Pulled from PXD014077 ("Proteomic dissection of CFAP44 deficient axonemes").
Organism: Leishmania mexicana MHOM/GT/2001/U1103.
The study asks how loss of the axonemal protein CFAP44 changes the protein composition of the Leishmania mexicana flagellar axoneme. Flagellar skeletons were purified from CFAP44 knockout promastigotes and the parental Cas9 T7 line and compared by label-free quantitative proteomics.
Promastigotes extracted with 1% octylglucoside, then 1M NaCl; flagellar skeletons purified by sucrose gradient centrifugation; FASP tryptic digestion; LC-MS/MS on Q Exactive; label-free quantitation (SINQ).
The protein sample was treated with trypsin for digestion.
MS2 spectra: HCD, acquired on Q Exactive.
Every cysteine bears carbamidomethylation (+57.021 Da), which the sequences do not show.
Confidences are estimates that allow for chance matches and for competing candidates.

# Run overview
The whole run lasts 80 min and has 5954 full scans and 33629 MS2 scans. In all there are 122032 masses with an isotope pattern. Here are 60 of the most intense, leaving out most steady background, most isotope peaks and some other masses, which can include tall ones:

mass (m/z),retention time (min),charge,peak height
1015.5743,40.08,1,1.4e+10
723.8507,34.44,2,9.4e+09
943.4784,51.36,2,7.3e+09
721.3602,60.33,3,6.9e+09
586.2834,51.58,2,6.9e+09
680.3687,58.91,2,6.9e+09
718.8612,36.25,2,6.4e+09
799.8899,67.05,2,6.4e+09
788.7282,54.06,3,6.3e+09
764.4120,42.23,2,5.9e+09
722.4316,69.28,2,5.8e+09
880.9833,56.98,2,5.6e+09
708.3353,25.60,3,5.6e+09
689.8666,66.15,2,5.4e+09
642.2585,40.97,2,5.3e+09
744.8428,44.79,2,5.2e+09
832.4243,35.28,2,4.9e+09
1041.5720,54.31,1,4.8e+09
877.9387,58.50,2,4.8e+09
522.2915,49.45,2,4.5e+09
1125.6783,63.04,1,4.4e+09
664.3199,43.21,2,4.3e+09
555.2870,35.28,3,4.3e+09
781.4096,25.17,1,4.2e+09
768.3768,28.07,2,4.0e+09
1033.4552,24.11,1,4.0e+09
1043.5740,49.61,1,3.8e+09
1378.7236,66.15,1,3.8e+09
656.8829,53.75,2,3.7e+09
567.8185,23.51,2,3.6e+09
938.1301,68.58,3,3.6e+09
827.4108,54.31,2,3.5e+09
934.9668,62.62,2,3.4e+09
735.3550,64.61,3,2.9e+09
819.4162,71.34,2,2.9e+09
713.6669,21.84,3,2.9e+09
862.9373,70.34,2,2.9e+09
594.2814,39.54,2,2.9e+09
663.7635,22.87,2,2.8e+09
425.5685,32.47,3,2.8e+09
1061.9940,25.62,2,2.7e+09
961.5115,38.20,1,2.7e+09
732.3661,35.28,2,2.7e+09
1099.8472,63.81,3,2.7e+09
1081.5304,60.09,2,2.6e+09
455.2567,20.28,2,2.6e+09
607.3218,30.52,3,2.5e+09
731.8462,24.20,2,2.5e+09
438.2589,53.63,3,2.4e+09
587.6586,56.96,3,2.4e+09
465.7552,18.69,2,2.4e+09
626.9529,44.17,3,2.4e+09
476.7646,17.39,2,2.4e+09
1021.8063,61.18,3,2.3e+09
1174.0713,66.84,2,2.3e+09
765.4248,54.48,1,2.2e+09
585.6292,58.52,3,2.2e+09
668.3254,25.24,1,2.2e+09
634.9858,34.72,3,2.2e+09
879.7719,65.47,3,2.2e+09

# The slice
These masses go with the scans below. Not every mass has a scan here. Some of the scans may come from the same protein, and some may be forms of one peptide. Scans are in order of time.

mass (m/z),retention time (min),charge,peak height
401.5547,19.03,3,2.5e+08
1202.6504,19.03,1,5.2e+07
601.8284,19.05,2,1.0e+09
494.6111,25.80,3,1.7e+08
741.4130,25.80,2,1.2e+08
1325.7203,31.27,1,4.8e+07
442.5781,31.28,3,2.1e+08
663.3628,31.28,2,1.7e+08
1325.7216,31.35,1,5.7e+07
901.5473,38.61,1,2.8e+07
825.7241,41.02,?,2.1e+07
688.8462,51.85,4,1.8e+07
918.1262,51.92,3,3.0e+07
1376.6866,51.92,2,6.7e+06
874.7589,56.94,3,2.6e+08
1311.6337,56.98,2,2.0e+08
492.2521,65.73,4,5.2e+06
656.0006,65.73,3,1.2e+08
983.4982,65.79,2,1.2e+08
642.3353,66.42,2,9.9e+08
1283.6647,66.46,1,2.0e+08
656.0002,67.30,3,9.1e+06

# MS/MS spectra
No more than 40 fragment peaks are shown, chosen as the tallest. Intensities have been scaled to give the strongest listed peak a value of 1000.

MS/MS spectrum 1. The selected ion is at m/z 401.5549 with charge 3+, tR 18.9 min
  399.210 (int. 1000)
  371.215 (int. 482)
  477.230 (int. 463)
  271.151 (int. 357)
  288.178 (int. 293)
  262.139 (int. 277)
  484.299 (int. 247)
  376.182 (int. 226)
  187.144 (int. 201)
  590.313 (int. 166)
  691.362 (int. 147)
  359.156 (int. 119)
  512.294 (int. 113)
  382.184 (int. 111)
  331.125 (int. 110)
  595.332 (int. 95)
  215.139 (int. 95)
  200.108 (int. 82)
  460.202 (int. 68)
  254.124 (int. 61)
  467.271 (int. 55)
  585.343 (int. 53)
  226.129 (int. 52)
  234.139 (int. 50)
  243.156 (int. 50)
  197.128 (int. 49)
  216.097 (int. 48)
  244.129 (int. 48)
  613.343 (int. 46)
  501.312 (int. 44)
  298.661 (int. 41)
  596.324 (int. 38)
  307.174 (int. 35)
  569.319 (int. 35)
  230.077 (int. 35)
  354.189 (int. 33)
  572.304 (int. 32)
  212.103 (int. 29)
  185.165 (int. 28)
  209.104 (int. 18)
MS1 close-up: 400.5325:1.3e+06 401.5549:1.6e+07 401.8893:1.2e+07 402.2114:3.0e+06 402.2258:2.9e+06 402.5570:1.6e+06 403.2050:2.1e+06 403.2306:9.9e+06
Best match: RNQITITNDK
How sure: near certain, 99%
Source protein: Heat shock 70 kDa protein (LMXM_28_2770, E9B099)
Fragment assignments: 187.144 IT-28 internal; 197.128 IT-18 internal; 200.108 b3^2+; 215.139 IT internal; 216.097 TN internal; 230.077 ND internal; 243.156 a2; 244.129 y2-18; 254.124 b2-17; 262.139 y2; 271.151 b2; 298.661 b5-17^2+; 307.174 b5^2+; 331.125 TND internal; 359.156 y3-17; 371.215 a3; 376.182 y3; 382.184 b3-17; 399.210 b3; 460.202 y4-17; 477.230 y4; 484.299 a4; 512.294 b4; 572.304 y5-18; 585.343 a5; 590.313 y5; 595.332 b5-18; 613.343 b5; 691.362 y6

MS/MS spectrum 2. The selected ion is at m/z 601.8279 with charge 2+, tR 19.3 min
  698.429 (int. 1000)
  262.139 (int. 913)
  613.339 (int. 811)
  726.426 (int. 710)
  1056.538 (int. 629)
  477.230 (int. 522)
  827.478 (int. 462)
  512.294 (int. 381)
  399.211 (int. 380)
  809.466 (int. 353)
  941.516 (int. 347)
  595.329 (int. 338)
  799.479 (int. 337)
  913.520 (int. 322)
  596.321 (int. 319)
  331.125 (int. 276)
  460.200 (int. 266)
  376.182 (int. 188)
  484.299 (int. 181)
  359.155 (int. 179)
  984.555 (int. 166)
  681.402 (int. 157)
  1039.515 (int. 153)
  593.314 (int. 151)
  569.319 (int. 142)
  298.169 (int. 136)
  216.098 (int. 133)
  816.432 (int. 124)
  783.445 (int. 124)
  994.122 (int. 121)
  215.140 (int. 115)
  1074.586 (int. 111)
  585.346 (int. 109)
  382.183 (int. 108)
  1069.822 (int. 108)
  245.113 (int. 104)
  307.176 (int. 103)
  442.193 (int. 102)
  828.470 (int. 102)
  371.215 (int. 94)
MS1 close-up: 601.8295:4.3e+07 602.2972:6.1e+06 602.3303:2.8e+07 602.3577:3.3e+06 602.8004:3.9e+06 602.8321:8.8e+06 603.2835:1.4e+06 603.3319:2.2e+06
The same neutral mass as scan 1, at another charge and at about the same time. The peaks in common include scan 1's b3, b4, b5, b5^2+, y2, y3 and y4.
Best match: RNQITITNDK
How sure: near certain, 99%
Source protein: Heat shock 70 kDa protein (LMXM_28_2770, E9B099)
Fragment assignments: 215.140 IT internal; 216.098 TN internal; 245.113 y2-17; 262.139 y2; 298.169 b5-18^2+; 307.176 b5^2+; 331.125 TND internal; 359.155 y3-17; 371.215 a3; 376.182 y3; 382.183 b3-17; 399.211 b3; 460.200 y4-17; 477.230 y4; 484.299 a4; 512.294 b4; 585.346 a5; 593.314 p-17^2+; 595.329 b5-18; 596.321 b5-17; 613.339 b5; 698.429 a6; 726.426 b6; 799.479 a7; 809.466 b7-18; 827.478 b7; 913.520 a8; 941.516 b8; 1039.515 b9-17; 1056.538 b9

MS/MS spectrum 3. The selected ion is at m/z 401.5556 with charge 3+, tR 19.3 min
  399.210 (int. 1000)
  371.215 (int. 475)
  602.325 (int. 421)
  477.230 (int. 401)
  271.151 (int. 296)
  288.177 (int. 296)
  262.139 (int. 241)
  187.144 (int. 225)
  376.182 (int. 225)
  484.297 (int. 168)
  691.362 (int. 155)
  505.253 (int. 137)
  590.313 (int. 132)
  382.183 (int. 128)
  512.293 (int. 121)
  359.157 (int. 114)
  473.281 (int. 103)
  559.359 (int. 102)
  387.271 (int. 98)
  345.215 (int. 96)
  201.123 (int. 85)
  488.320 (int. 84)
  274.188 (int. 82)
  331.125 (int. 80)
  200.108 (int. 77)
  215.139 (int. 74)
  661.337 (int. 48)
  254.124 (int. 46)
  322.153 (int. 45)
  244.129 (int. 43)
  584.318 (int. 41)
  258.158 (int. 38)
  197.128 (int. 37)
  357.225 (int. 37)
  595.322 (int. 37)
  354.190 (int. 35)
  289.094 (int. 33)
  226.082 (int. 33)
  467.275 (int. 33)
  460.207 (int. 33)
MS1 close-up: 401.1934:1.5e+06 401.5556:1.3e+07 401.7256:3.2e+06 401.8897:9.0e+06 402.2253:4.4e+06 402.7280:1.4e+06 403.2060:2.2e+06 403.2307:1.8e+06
Same precursor as scan 1 and at about the same time. Recurring here: scan 1's b3, b3^2+, b4, y2, y3, y4, y5 and y6.
Best match: RNQITITNDK
How sure: near certain, 99%
Source protein: Heat shock 70 kDa protein (LMXM_28_2770, E9B099)
Fragment assignments: 187.144 IT-28 internal; 197.128 IT-18 internal; 200.108 b3^2+; 215.139 IT internal; 244.129 y2-18; 254.124 b2-17; 262.139 y2; 271.151 b2; 331.125 TND internal; 359.157 y3-17; 371.215 a3; 376.182 y3; 382.183 b3-17; 399.210 b3; 460.207 y4-17; 477.230 y4; 484.297 a4; 512.293 b4; 590.313 y5; 691.362 y6

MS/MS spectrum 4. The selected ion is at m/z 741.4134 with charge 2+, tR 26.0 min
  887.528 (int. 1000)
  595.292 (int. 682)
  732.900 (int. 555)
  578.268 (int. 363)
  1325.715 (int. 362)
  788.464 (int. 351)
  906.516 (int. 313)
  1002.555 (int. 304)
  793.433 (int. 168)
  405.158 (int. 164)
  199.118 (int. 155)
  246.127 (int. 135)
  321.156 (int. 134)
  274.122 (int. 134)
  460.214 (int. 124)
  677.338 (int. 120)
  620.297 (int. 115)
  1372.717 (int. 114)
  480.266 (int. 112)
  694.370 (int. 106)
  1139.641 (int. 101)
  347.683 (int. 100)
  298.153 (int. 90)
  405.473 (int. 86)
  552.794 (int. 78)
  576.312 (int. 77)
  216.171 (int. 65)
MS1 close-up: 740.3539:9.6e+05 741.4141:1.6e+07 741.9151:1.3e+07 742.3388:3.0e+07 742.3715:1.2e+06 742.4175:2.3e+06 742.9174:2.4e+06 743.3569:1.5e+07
Best match: RSVHDVVLVGGSTR
How sure: very likely, 90%
Source protein: Heat shock 70 kDa protein (LMXM_28_2770, E9B099)
Fragment assignments: 460.214 y5-17; 480.266 b4; 576.312 y6; 578.268 b5-17; 595.292 b5; 677.338 b6-17; 694.370 b6; 732.900 p-17^2+; 788.464 y8; 793.433 b7; 887.528 y9; 906.516 b8; 1002.555 y10; 1325.715 y13

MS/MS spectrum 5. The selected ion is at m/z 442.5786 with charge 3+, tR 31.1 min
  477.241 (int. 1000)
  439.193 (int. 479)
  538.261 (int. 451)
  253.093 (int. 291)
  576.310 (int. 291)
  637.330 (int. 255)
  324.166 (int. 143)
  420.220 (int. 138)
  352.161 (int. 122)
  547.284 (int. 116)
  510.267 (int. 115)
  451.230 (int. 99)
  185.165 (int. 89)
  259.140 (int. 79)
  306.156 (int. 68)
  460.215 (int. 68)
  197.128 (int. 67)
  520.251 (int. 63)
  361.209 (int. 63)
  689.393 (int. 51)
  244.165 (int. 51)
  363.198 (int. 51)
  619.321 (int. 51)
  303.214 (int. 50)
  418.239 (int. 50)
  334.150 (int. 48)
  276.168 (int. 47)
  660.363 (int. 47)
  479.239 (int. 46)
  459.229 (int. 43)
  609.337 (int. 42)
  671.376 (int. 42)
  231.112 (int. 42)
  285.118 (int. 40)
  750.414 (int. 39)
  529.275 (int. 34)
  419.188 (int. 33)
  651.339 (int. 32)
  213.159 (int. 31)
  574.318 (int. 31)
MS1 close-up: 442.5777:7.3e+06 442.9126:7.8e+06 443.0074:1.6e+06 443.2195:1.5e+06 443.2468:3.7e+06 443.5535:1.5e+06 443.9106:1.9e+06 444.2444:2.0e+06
Relative to scan 4, this peptide measures about 156.10 Da lighter. Recurring here: scan 4's y6. Shifted by that mass: scan 4's b4 to 324.166 (b3 here), b5 to 439.193 (b4 here), b6 to 538.261 (b5 here), b7 to 637.330 (b6 here), b8 to 750.414 (b7 here).
Best match: SVHDVVLVGGSTR
How sure: near certain, 99%
Source protein: Heat shock 70 kDa protein (LMXM_28_2770, E9B099)
Fragment assignments: 185.165 VL-28 internal; 213.159 VL internal; 253.093 HD internal; 259.140 y2-17; 276.168 y2; 306.156 b3-18; 324.166 b3; 352.161 VHD internal; 363.198 y3; 420.220 y4; 439.193 b4; 451.230 VHDV internal; 459.229 y5-18; 460.215 y5-17; 477.241 y5; 510.267 a5; 520.251 b5-18; 538.261 b5; 576.310 y6; 609.337 a6; 619.321 b6-18; 637.330 b6; 671.376 y7-18; 689.393 y7; 750.414 b7

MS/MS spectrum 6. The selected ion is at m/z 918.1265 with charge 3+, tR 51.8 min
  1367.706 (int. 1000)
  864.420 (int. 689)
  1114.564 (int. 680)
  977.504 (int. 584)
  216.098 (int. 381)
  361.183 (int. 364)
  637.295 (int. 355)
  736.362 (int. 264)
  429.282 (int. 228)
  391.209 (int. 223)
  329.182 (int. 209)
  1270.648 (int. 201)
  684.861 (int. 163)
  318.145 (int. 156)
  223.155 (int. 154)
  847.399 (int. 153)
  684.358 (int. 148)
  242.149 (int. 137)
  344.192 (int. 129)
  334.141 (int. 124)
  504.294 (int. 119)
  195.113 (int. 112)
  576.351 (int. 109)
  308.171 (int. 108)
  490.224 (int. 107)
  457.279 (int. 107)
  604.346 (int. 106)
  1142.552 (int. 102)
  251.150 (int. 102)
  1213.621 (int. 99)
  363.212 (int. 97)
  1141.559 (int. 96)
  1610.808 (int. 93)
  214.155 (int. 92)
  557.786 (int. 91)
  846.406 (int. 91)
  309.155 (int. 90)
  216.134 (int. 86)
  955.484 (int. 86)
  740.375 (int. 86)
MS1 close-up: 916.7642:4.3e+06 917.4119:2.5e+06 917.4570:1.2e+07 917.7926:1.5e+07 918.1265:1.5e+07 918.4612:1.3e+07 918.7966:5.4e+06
Best match: KSQIFSTYADNQPGVHIQVFEGER with an M+2 precursor
How sure: very likely, 95%
Source protein: Heat shock 70 kDa protein (LMXM_28_2770, E9B099)
Fragment assignments: 214.155 QI-28 internal; 216.098 SQ internal; 216.134 b2; 223.155 HI-28 internal; 242.149 QI internal; 251.150 HI internal; 329.182 SQI internal; 334.141 FEG internal; 344.192 b3; 361.183 y3; 391.209 PGVH internal; 429.282 a4; 457.279 b4; 490.224 y4; 504.294 PGVHI internal; 557.786 y9^2+; 576.351 a5; 604.346 b5; 637.295 y5; 684.358 y12^2+; 684.861 y12^2+ isotope; 736.362 y6; 846.406 y7-18; 847.399 y7-17; 864.420 y7; 955.484 b8; 977.504 y8; 1114.564 y9; 1141.559 b10; 1213.621 y10; 1270.648 y11; 1367.706 y12

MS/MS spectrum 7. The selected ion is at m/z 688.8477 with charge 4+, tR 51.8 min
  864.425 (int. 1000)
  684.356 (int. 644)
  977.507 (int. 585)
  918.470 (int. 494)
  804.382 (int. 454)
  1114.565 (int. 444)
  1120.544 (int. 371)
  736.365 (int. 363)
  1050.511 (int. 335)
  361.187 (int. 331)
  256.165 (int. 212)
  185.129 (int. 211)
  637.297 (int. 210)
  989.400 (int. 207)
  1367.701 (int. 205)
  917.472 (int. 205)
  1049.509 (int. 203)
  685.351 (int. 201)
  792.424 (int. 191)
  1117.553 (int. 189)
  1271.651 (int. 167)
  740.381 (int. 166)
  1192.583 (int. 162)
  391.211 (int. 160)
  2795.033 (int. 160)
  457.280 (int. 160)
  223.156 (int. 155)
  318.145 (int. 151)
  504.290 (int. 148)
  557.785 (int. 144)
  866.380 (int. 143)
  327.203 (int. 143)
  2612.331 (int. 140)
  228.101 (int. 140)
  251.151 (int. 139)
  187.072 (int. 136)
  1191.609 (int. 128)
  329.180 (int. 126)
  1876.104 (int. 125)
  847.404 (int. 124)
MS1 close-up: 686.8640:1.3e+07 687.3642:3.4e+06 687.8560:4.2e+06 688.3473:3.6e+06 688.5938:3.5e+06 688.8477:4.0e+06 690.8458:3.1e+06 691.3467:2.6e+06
Best match: KSQIFSTYADNQPGVHIQVFEGER with an M+2 precursor
How sure: very likely, 85%
Source protein: Heat shock 70 kDa protein (LMXM_28_2770, E9B099)
Fragment assignments: 187.072 AD internal; 223.156 HI-28 internal; 251.151 HI internal; 329.180 SQI internal; 361.187 y3; 391.211 PGVH internal; 457.280 b4; 504.290 PGVHI internal; 557.785 y9^2+; 637.297 y5; 684.356 y12^2+; 736.365 y6; 792.424 b7; 847.404 y7-17; 864.425 y7; 977.507 y8; 1114.565 y9; 1367.701 y12

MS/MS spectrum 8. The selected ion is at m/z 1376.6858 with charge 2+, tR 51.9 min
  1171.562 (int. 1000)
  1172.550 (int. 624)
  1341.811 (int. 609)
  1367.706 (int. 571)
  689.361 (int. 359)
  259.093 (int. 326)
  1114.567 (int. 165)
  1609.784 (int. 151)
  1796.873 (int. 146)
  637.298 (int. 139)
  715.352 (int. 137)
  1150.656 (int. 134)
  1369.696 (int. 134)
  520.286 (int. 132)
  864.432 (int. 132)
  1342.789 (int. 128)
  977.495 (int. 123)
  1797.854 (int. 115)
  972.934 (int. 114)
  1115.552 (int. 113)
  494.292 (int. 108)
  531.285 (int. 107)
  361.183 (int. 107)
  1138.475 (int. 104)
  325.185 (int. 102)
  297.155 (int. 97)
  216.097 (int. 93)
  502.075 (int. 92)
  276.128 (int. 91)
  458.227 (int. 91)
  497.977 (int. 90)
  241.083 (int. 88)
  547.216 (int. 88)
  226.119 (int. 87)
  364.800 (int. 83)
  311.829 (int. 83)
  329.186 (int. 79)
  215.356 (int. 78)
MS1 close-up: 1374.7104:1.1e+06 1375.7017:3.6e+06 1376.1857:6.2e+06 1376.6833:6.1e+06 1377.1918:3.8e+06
Best match: KSQIFSTYADNQPGVHIQVFEGER with an M+2 precursor
How sure: very likely, 90%
Source protein: Heat shock 70 kDa protein (LMXM_28_2770, E9B099)
Fragment assignments: 361.183 y3; 637.298 y5; 864.432 y7; 977.495 y8; 1114.567 y9; 1367.706 y12; 1609.784 y14

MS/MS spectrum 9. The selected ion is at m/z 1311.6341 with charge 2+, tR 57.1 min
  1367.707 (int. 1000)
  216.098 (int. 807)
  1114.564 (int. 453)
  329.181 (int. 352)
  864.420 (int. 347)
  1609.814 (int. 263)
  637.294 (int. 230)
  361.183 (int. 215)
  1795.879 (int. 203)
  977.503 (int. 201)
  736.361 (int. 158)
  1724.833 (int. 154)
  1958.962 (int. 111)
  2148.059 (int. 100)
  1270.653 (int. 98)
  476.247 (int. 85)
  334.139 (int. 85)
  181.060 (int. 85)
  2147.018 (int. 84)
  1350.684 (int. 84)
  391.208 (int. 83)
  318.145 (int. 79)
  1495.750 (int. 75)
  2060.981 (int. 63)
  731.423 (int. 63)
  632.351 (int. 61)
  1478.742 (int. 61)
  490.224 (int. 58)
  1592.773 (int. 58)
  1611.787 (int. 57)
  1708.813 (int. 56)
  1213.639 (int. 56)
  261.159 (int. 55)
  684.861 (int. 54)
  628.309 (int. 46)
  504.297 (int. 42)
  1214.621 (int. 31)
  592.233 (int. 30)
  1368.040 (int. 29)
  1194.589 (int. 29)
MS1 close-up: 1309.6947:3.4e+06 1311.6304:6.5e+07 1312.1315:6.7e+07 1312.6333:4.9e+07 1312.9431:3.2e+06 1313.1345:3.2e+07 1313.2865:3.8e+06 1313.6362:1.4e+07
Best match: SQIFSTYADNQPGVHIQVFEGER
How sure: near certain, 99%
Source protein: Heat shock 70 kDa protein (LMXM_28_2770, E9B099)
Fragment assignments: 216.098 b2; 261.159 IF internal; 329.181 b3; 334.139 FEG internal; 361.183 y3; 391.208 PGVH internal; 476.247 b4; 490.224 y4; 632.351 PGVHIQ internal; 637.294 y5; 736.361 y6; 864.420 y7; 977.503 y8; 1114.564 y9; 1213.639 y10; 1270.653 y11; 1350.684 y12-17; 1367.707 y12; 1478.742 y13-17; 1592.773 y14-17; 1609.814 y14; 1724.833 y15; 1795.879 y16; 2147.018 y19

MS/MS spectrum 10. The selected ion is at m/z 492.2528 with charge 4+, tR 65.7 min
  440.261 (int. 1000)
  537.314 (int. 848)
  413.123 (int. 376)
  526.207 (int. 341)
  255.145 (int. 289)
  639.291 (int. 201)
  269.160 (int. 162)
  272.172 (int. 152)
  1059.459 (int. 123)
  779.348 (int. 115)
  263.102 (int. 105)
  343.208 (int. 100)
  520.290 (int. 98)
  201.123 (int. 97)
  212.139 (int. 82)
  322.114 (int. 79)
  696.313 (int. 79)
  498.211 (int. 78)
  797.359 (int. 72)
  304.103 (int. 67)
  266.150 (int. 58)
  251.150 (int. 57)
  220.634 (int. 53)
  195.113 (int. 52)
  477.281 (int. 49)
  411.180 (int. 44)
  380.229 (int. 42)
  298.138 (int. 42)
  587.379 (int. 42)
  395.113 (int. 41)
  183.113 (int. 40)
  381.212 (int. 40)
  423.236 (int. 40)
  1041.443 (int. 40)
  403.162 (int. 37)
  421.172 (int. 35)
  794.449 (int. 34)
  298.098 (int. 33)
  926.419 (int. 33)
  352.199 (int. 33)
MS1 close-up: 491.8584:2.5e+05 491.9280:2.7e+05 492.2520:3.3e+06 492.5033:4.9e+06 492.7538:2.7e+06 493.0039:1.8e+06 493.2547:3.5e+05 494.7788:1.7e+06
Best match: DCHLLGTFDLSGIPPAPR
How sure: near certain, 99%
Source protein: Heat shock 70 kDa protein (LMXM_28_2770, E9B099)
Fragment assignments: 183.113 LS-18 internal; 195.113 PP internal; 201.123 LS internal; 220.634 y4^2+; 251.150 HL internal; 255.145 y2-17; 263.102 FD internal; 266.150 PPA internal; 269.160 y5^2+; 272.172 y2; 298.098 CH internal; 343.208 y3; 395.113 b3-18; 411.180 CHL internal; 413.123 b3; 421.172 GTFD internal; 423.236 y4-17; 440.261 y4; 498.211 a4; 520.290 y5-17; 526.207 b4; 537.314 y5; 639.291 b5; 696.313 b6; 779.348 b7-18; 794.449 y8; 797.359 b7; 926.419 b8-18; 1041.443 b9-18; 1059.459 b9

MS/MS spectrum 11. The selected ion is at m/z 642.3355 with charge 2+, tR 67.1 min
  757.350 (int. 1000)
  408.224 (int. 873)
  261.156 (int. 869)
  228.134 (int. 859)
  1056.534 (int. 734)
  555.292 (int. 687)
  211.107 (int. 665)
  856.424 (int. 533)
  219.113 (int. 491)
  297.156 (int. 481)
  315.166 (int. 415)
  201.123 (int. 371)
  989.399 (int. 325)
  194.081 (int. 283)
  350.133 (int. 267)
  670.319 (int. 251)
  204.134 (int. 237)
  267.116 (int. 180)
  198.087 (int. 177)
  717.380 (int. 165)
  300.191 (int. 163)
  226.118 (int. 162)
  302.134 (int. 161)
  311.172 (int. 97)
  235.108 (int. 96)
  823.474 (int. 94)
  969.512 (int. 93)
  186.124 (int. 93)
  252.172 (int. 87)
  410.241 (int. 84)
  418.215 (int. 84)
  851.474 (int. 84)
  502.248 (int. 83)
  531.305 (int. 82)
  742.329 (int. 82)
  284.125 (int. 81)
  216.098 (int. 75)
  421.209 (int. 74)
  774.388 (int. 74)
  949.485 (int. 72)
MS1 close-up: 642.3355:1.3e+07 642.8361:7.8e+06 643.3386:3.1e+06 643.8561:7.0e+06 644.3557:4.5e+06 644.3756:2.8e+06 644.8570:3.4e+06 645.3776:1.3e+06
Best match: VQSLVSDFFGGK
How sure: near certain, 99%
Source protein: Heat shock 70 kDa protein (LMXM_28_2770, E9B099)
Fragment assignments: 186.124 y2-18; 198.087 QS-18 internal; 201.123 SL internal; 204.134 y2; 211.107 b2-17; 216.098 QS internal; 228.134 b2; 261.156 y3; 284.125 VSD-18 internal; 297.156 b3-18; 300.191 SLV internal; 302.134 VSD internal; 315.166 b3; 350.133 SDF internal; 408.224 y4; 410.241 b4-18; 555.292 y5; 670.319 y6; 757.350 y7; 856.424 y8; 969.512 y9; 1056.534 y10

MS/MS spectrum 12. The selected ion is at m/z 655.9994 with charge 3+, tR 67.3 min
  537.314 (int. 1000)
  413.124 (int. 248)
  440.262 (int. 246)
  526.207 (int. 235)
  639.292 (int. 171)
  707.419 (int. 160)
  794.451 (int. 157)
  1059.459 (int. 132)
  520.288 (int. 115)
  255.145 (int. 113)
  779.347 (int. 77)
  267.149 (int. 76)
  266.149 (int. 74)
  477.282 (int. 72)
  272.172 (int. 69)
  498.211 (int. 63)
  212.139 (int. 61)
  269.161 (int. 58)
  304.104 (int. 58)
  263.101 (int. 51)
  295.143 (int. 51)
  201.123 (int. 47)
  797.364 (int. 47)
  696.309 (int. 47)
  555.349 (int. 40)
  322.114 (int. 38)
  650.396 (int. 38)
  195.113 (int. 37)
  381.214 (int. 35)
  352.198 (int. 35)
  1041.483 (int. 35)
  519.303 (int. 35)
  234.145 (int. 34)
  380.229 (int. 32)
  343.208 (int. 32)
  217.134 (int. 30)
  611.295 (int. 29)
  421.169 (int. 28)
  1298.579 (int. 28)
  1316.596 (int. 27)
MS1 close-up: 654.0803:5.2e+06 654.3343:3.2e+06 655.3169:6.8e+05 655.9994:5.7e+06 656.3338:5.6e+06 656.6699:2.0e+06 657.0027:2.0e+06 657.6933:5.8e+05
Same neutral mass as scan 10, at another charge, but 2 min later. The peaks in common include scan 10's b7, b9, y2, y3, y4, y5, y5^2+ and y8.
Best match: DCHLLGTFDLSGIPPAPR
How sure: near certain, 99%
Source protein: Heat shock 70 kDa protein (LMXM_28_2770, E9B099)
Fragment assignments: 195.113 PP internal; 201.123 LS internal; 255.145 y2-17; 263.101 FD internal; 266.149 PPA internal; 269.161 y5^2+; 272.172 y2; 343.208 y3; 413.124 b3; 421.169 GTFD internal; 440.262 y4; 498.211 a4; 520.288 y5-17; 526.207 b4; 537.314 y5; 611.295 a5; 639.292 b5; 650.396 y6; 696.309 b6; 707.419 y7; 779.347 b7-18; 794.451 y8; 797.364 b7; 1059.459 b9; 1298.579 b12-18; 1316.596 b12

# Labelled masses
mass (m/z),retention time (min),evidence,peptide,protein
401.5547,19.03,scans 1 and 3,RNQITITNDK,Heat shock 70 kDa protein (E9B099)
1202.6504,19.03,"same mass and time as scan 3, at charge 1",RNQITITNDK,Heat shock 70 kDa protein (E9B099)
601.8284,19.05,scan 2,RNQITITNDK,Heat shock 70 kDa protein (E9B099)
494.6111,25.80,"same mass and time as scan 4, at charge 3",RSVHDVVLVGGSTR,Heat shock 70 kDa protein (E9B099)
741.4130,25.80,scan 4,RSVHDVVLVGGSTR,Heat shock 70 kDa protein (E9B099)
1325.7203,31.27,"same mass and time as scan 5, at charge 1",SVHDVVLVGGSTR,Heat shock 70 kDa protein (E9B099)
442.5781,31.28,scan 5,SVHDVVLVGGSTR,Heat shock 70 kDa protein (E9B099)
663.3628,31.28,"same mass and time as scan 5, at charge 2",SVHDVVLVGGSTR,Heat shock 70 kDa protein (E9B099)
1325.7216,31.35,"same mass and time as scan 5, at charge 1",SVHDVVLVGGSTR,Heat shock 70 kDa protein (E9B099)
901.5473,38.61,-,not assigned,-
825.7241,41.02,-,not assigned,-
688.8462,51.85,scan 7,KSQIFSTYADNQPGVHIQVFEGER with an M+2 precursor,Heat shock 70 kDa protein (E9B099)
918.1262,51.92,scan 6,KSQIFSTYADNQPGVHIQVFEGER with an M+2 precursor,Heat shock 70 kDa protein (E9B099)
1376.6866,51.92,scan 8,KSQIFSTYADNQPGVHIQVFEGER with an M+2 precursor,Heat shock 70 kDa protein (E9B099)
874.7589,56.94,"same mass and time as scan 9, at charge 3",SQIFSTYADNQPGVHIQVFEGER,Heat shock 70 kDa protein (E9B099)
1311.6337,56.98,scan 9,SQIFSTYADNQPGVHIQVFEGER,Heat shock 70 kDa protein (E9B099)
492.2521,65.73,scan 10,DCHLLGTFDLSGIPPAPR,Heat shock 70 kDa protein (E9B099)
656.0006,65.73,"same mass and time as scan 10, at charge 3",DCHLLGTFDLSGIPPAPR,Heat shock 70 kDa protein (E9B099)
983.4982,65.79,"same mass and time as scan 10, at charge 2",DCHLLGTFDLSGIPPAPR,Heat shock 70 kDa protein (E9B099)
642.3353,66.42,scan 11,VQSLVSDFFGGK,Heat shock 70 kDa protein (E9B099)
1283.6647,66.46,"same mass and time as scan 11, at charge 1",VQSLVSDFFGGK,Heat shock 70 kDa protein (E9B099)
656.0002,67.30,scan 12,DCHLLGTFDLSGIPPAPR,Heat shock 70 kDa protein (E9B099)

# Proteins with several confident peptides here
- Scans 1, 2, 3, 4, 5, 6, 7, 8, 9, 10, 11 and 12: 7 peptides of Heat shock 70 kDa protein (LMXM_28_2770, E9B099). These scans cover residues 332-345, 349-360, 427-450, 455-472 and 501-510 of its 654 residues.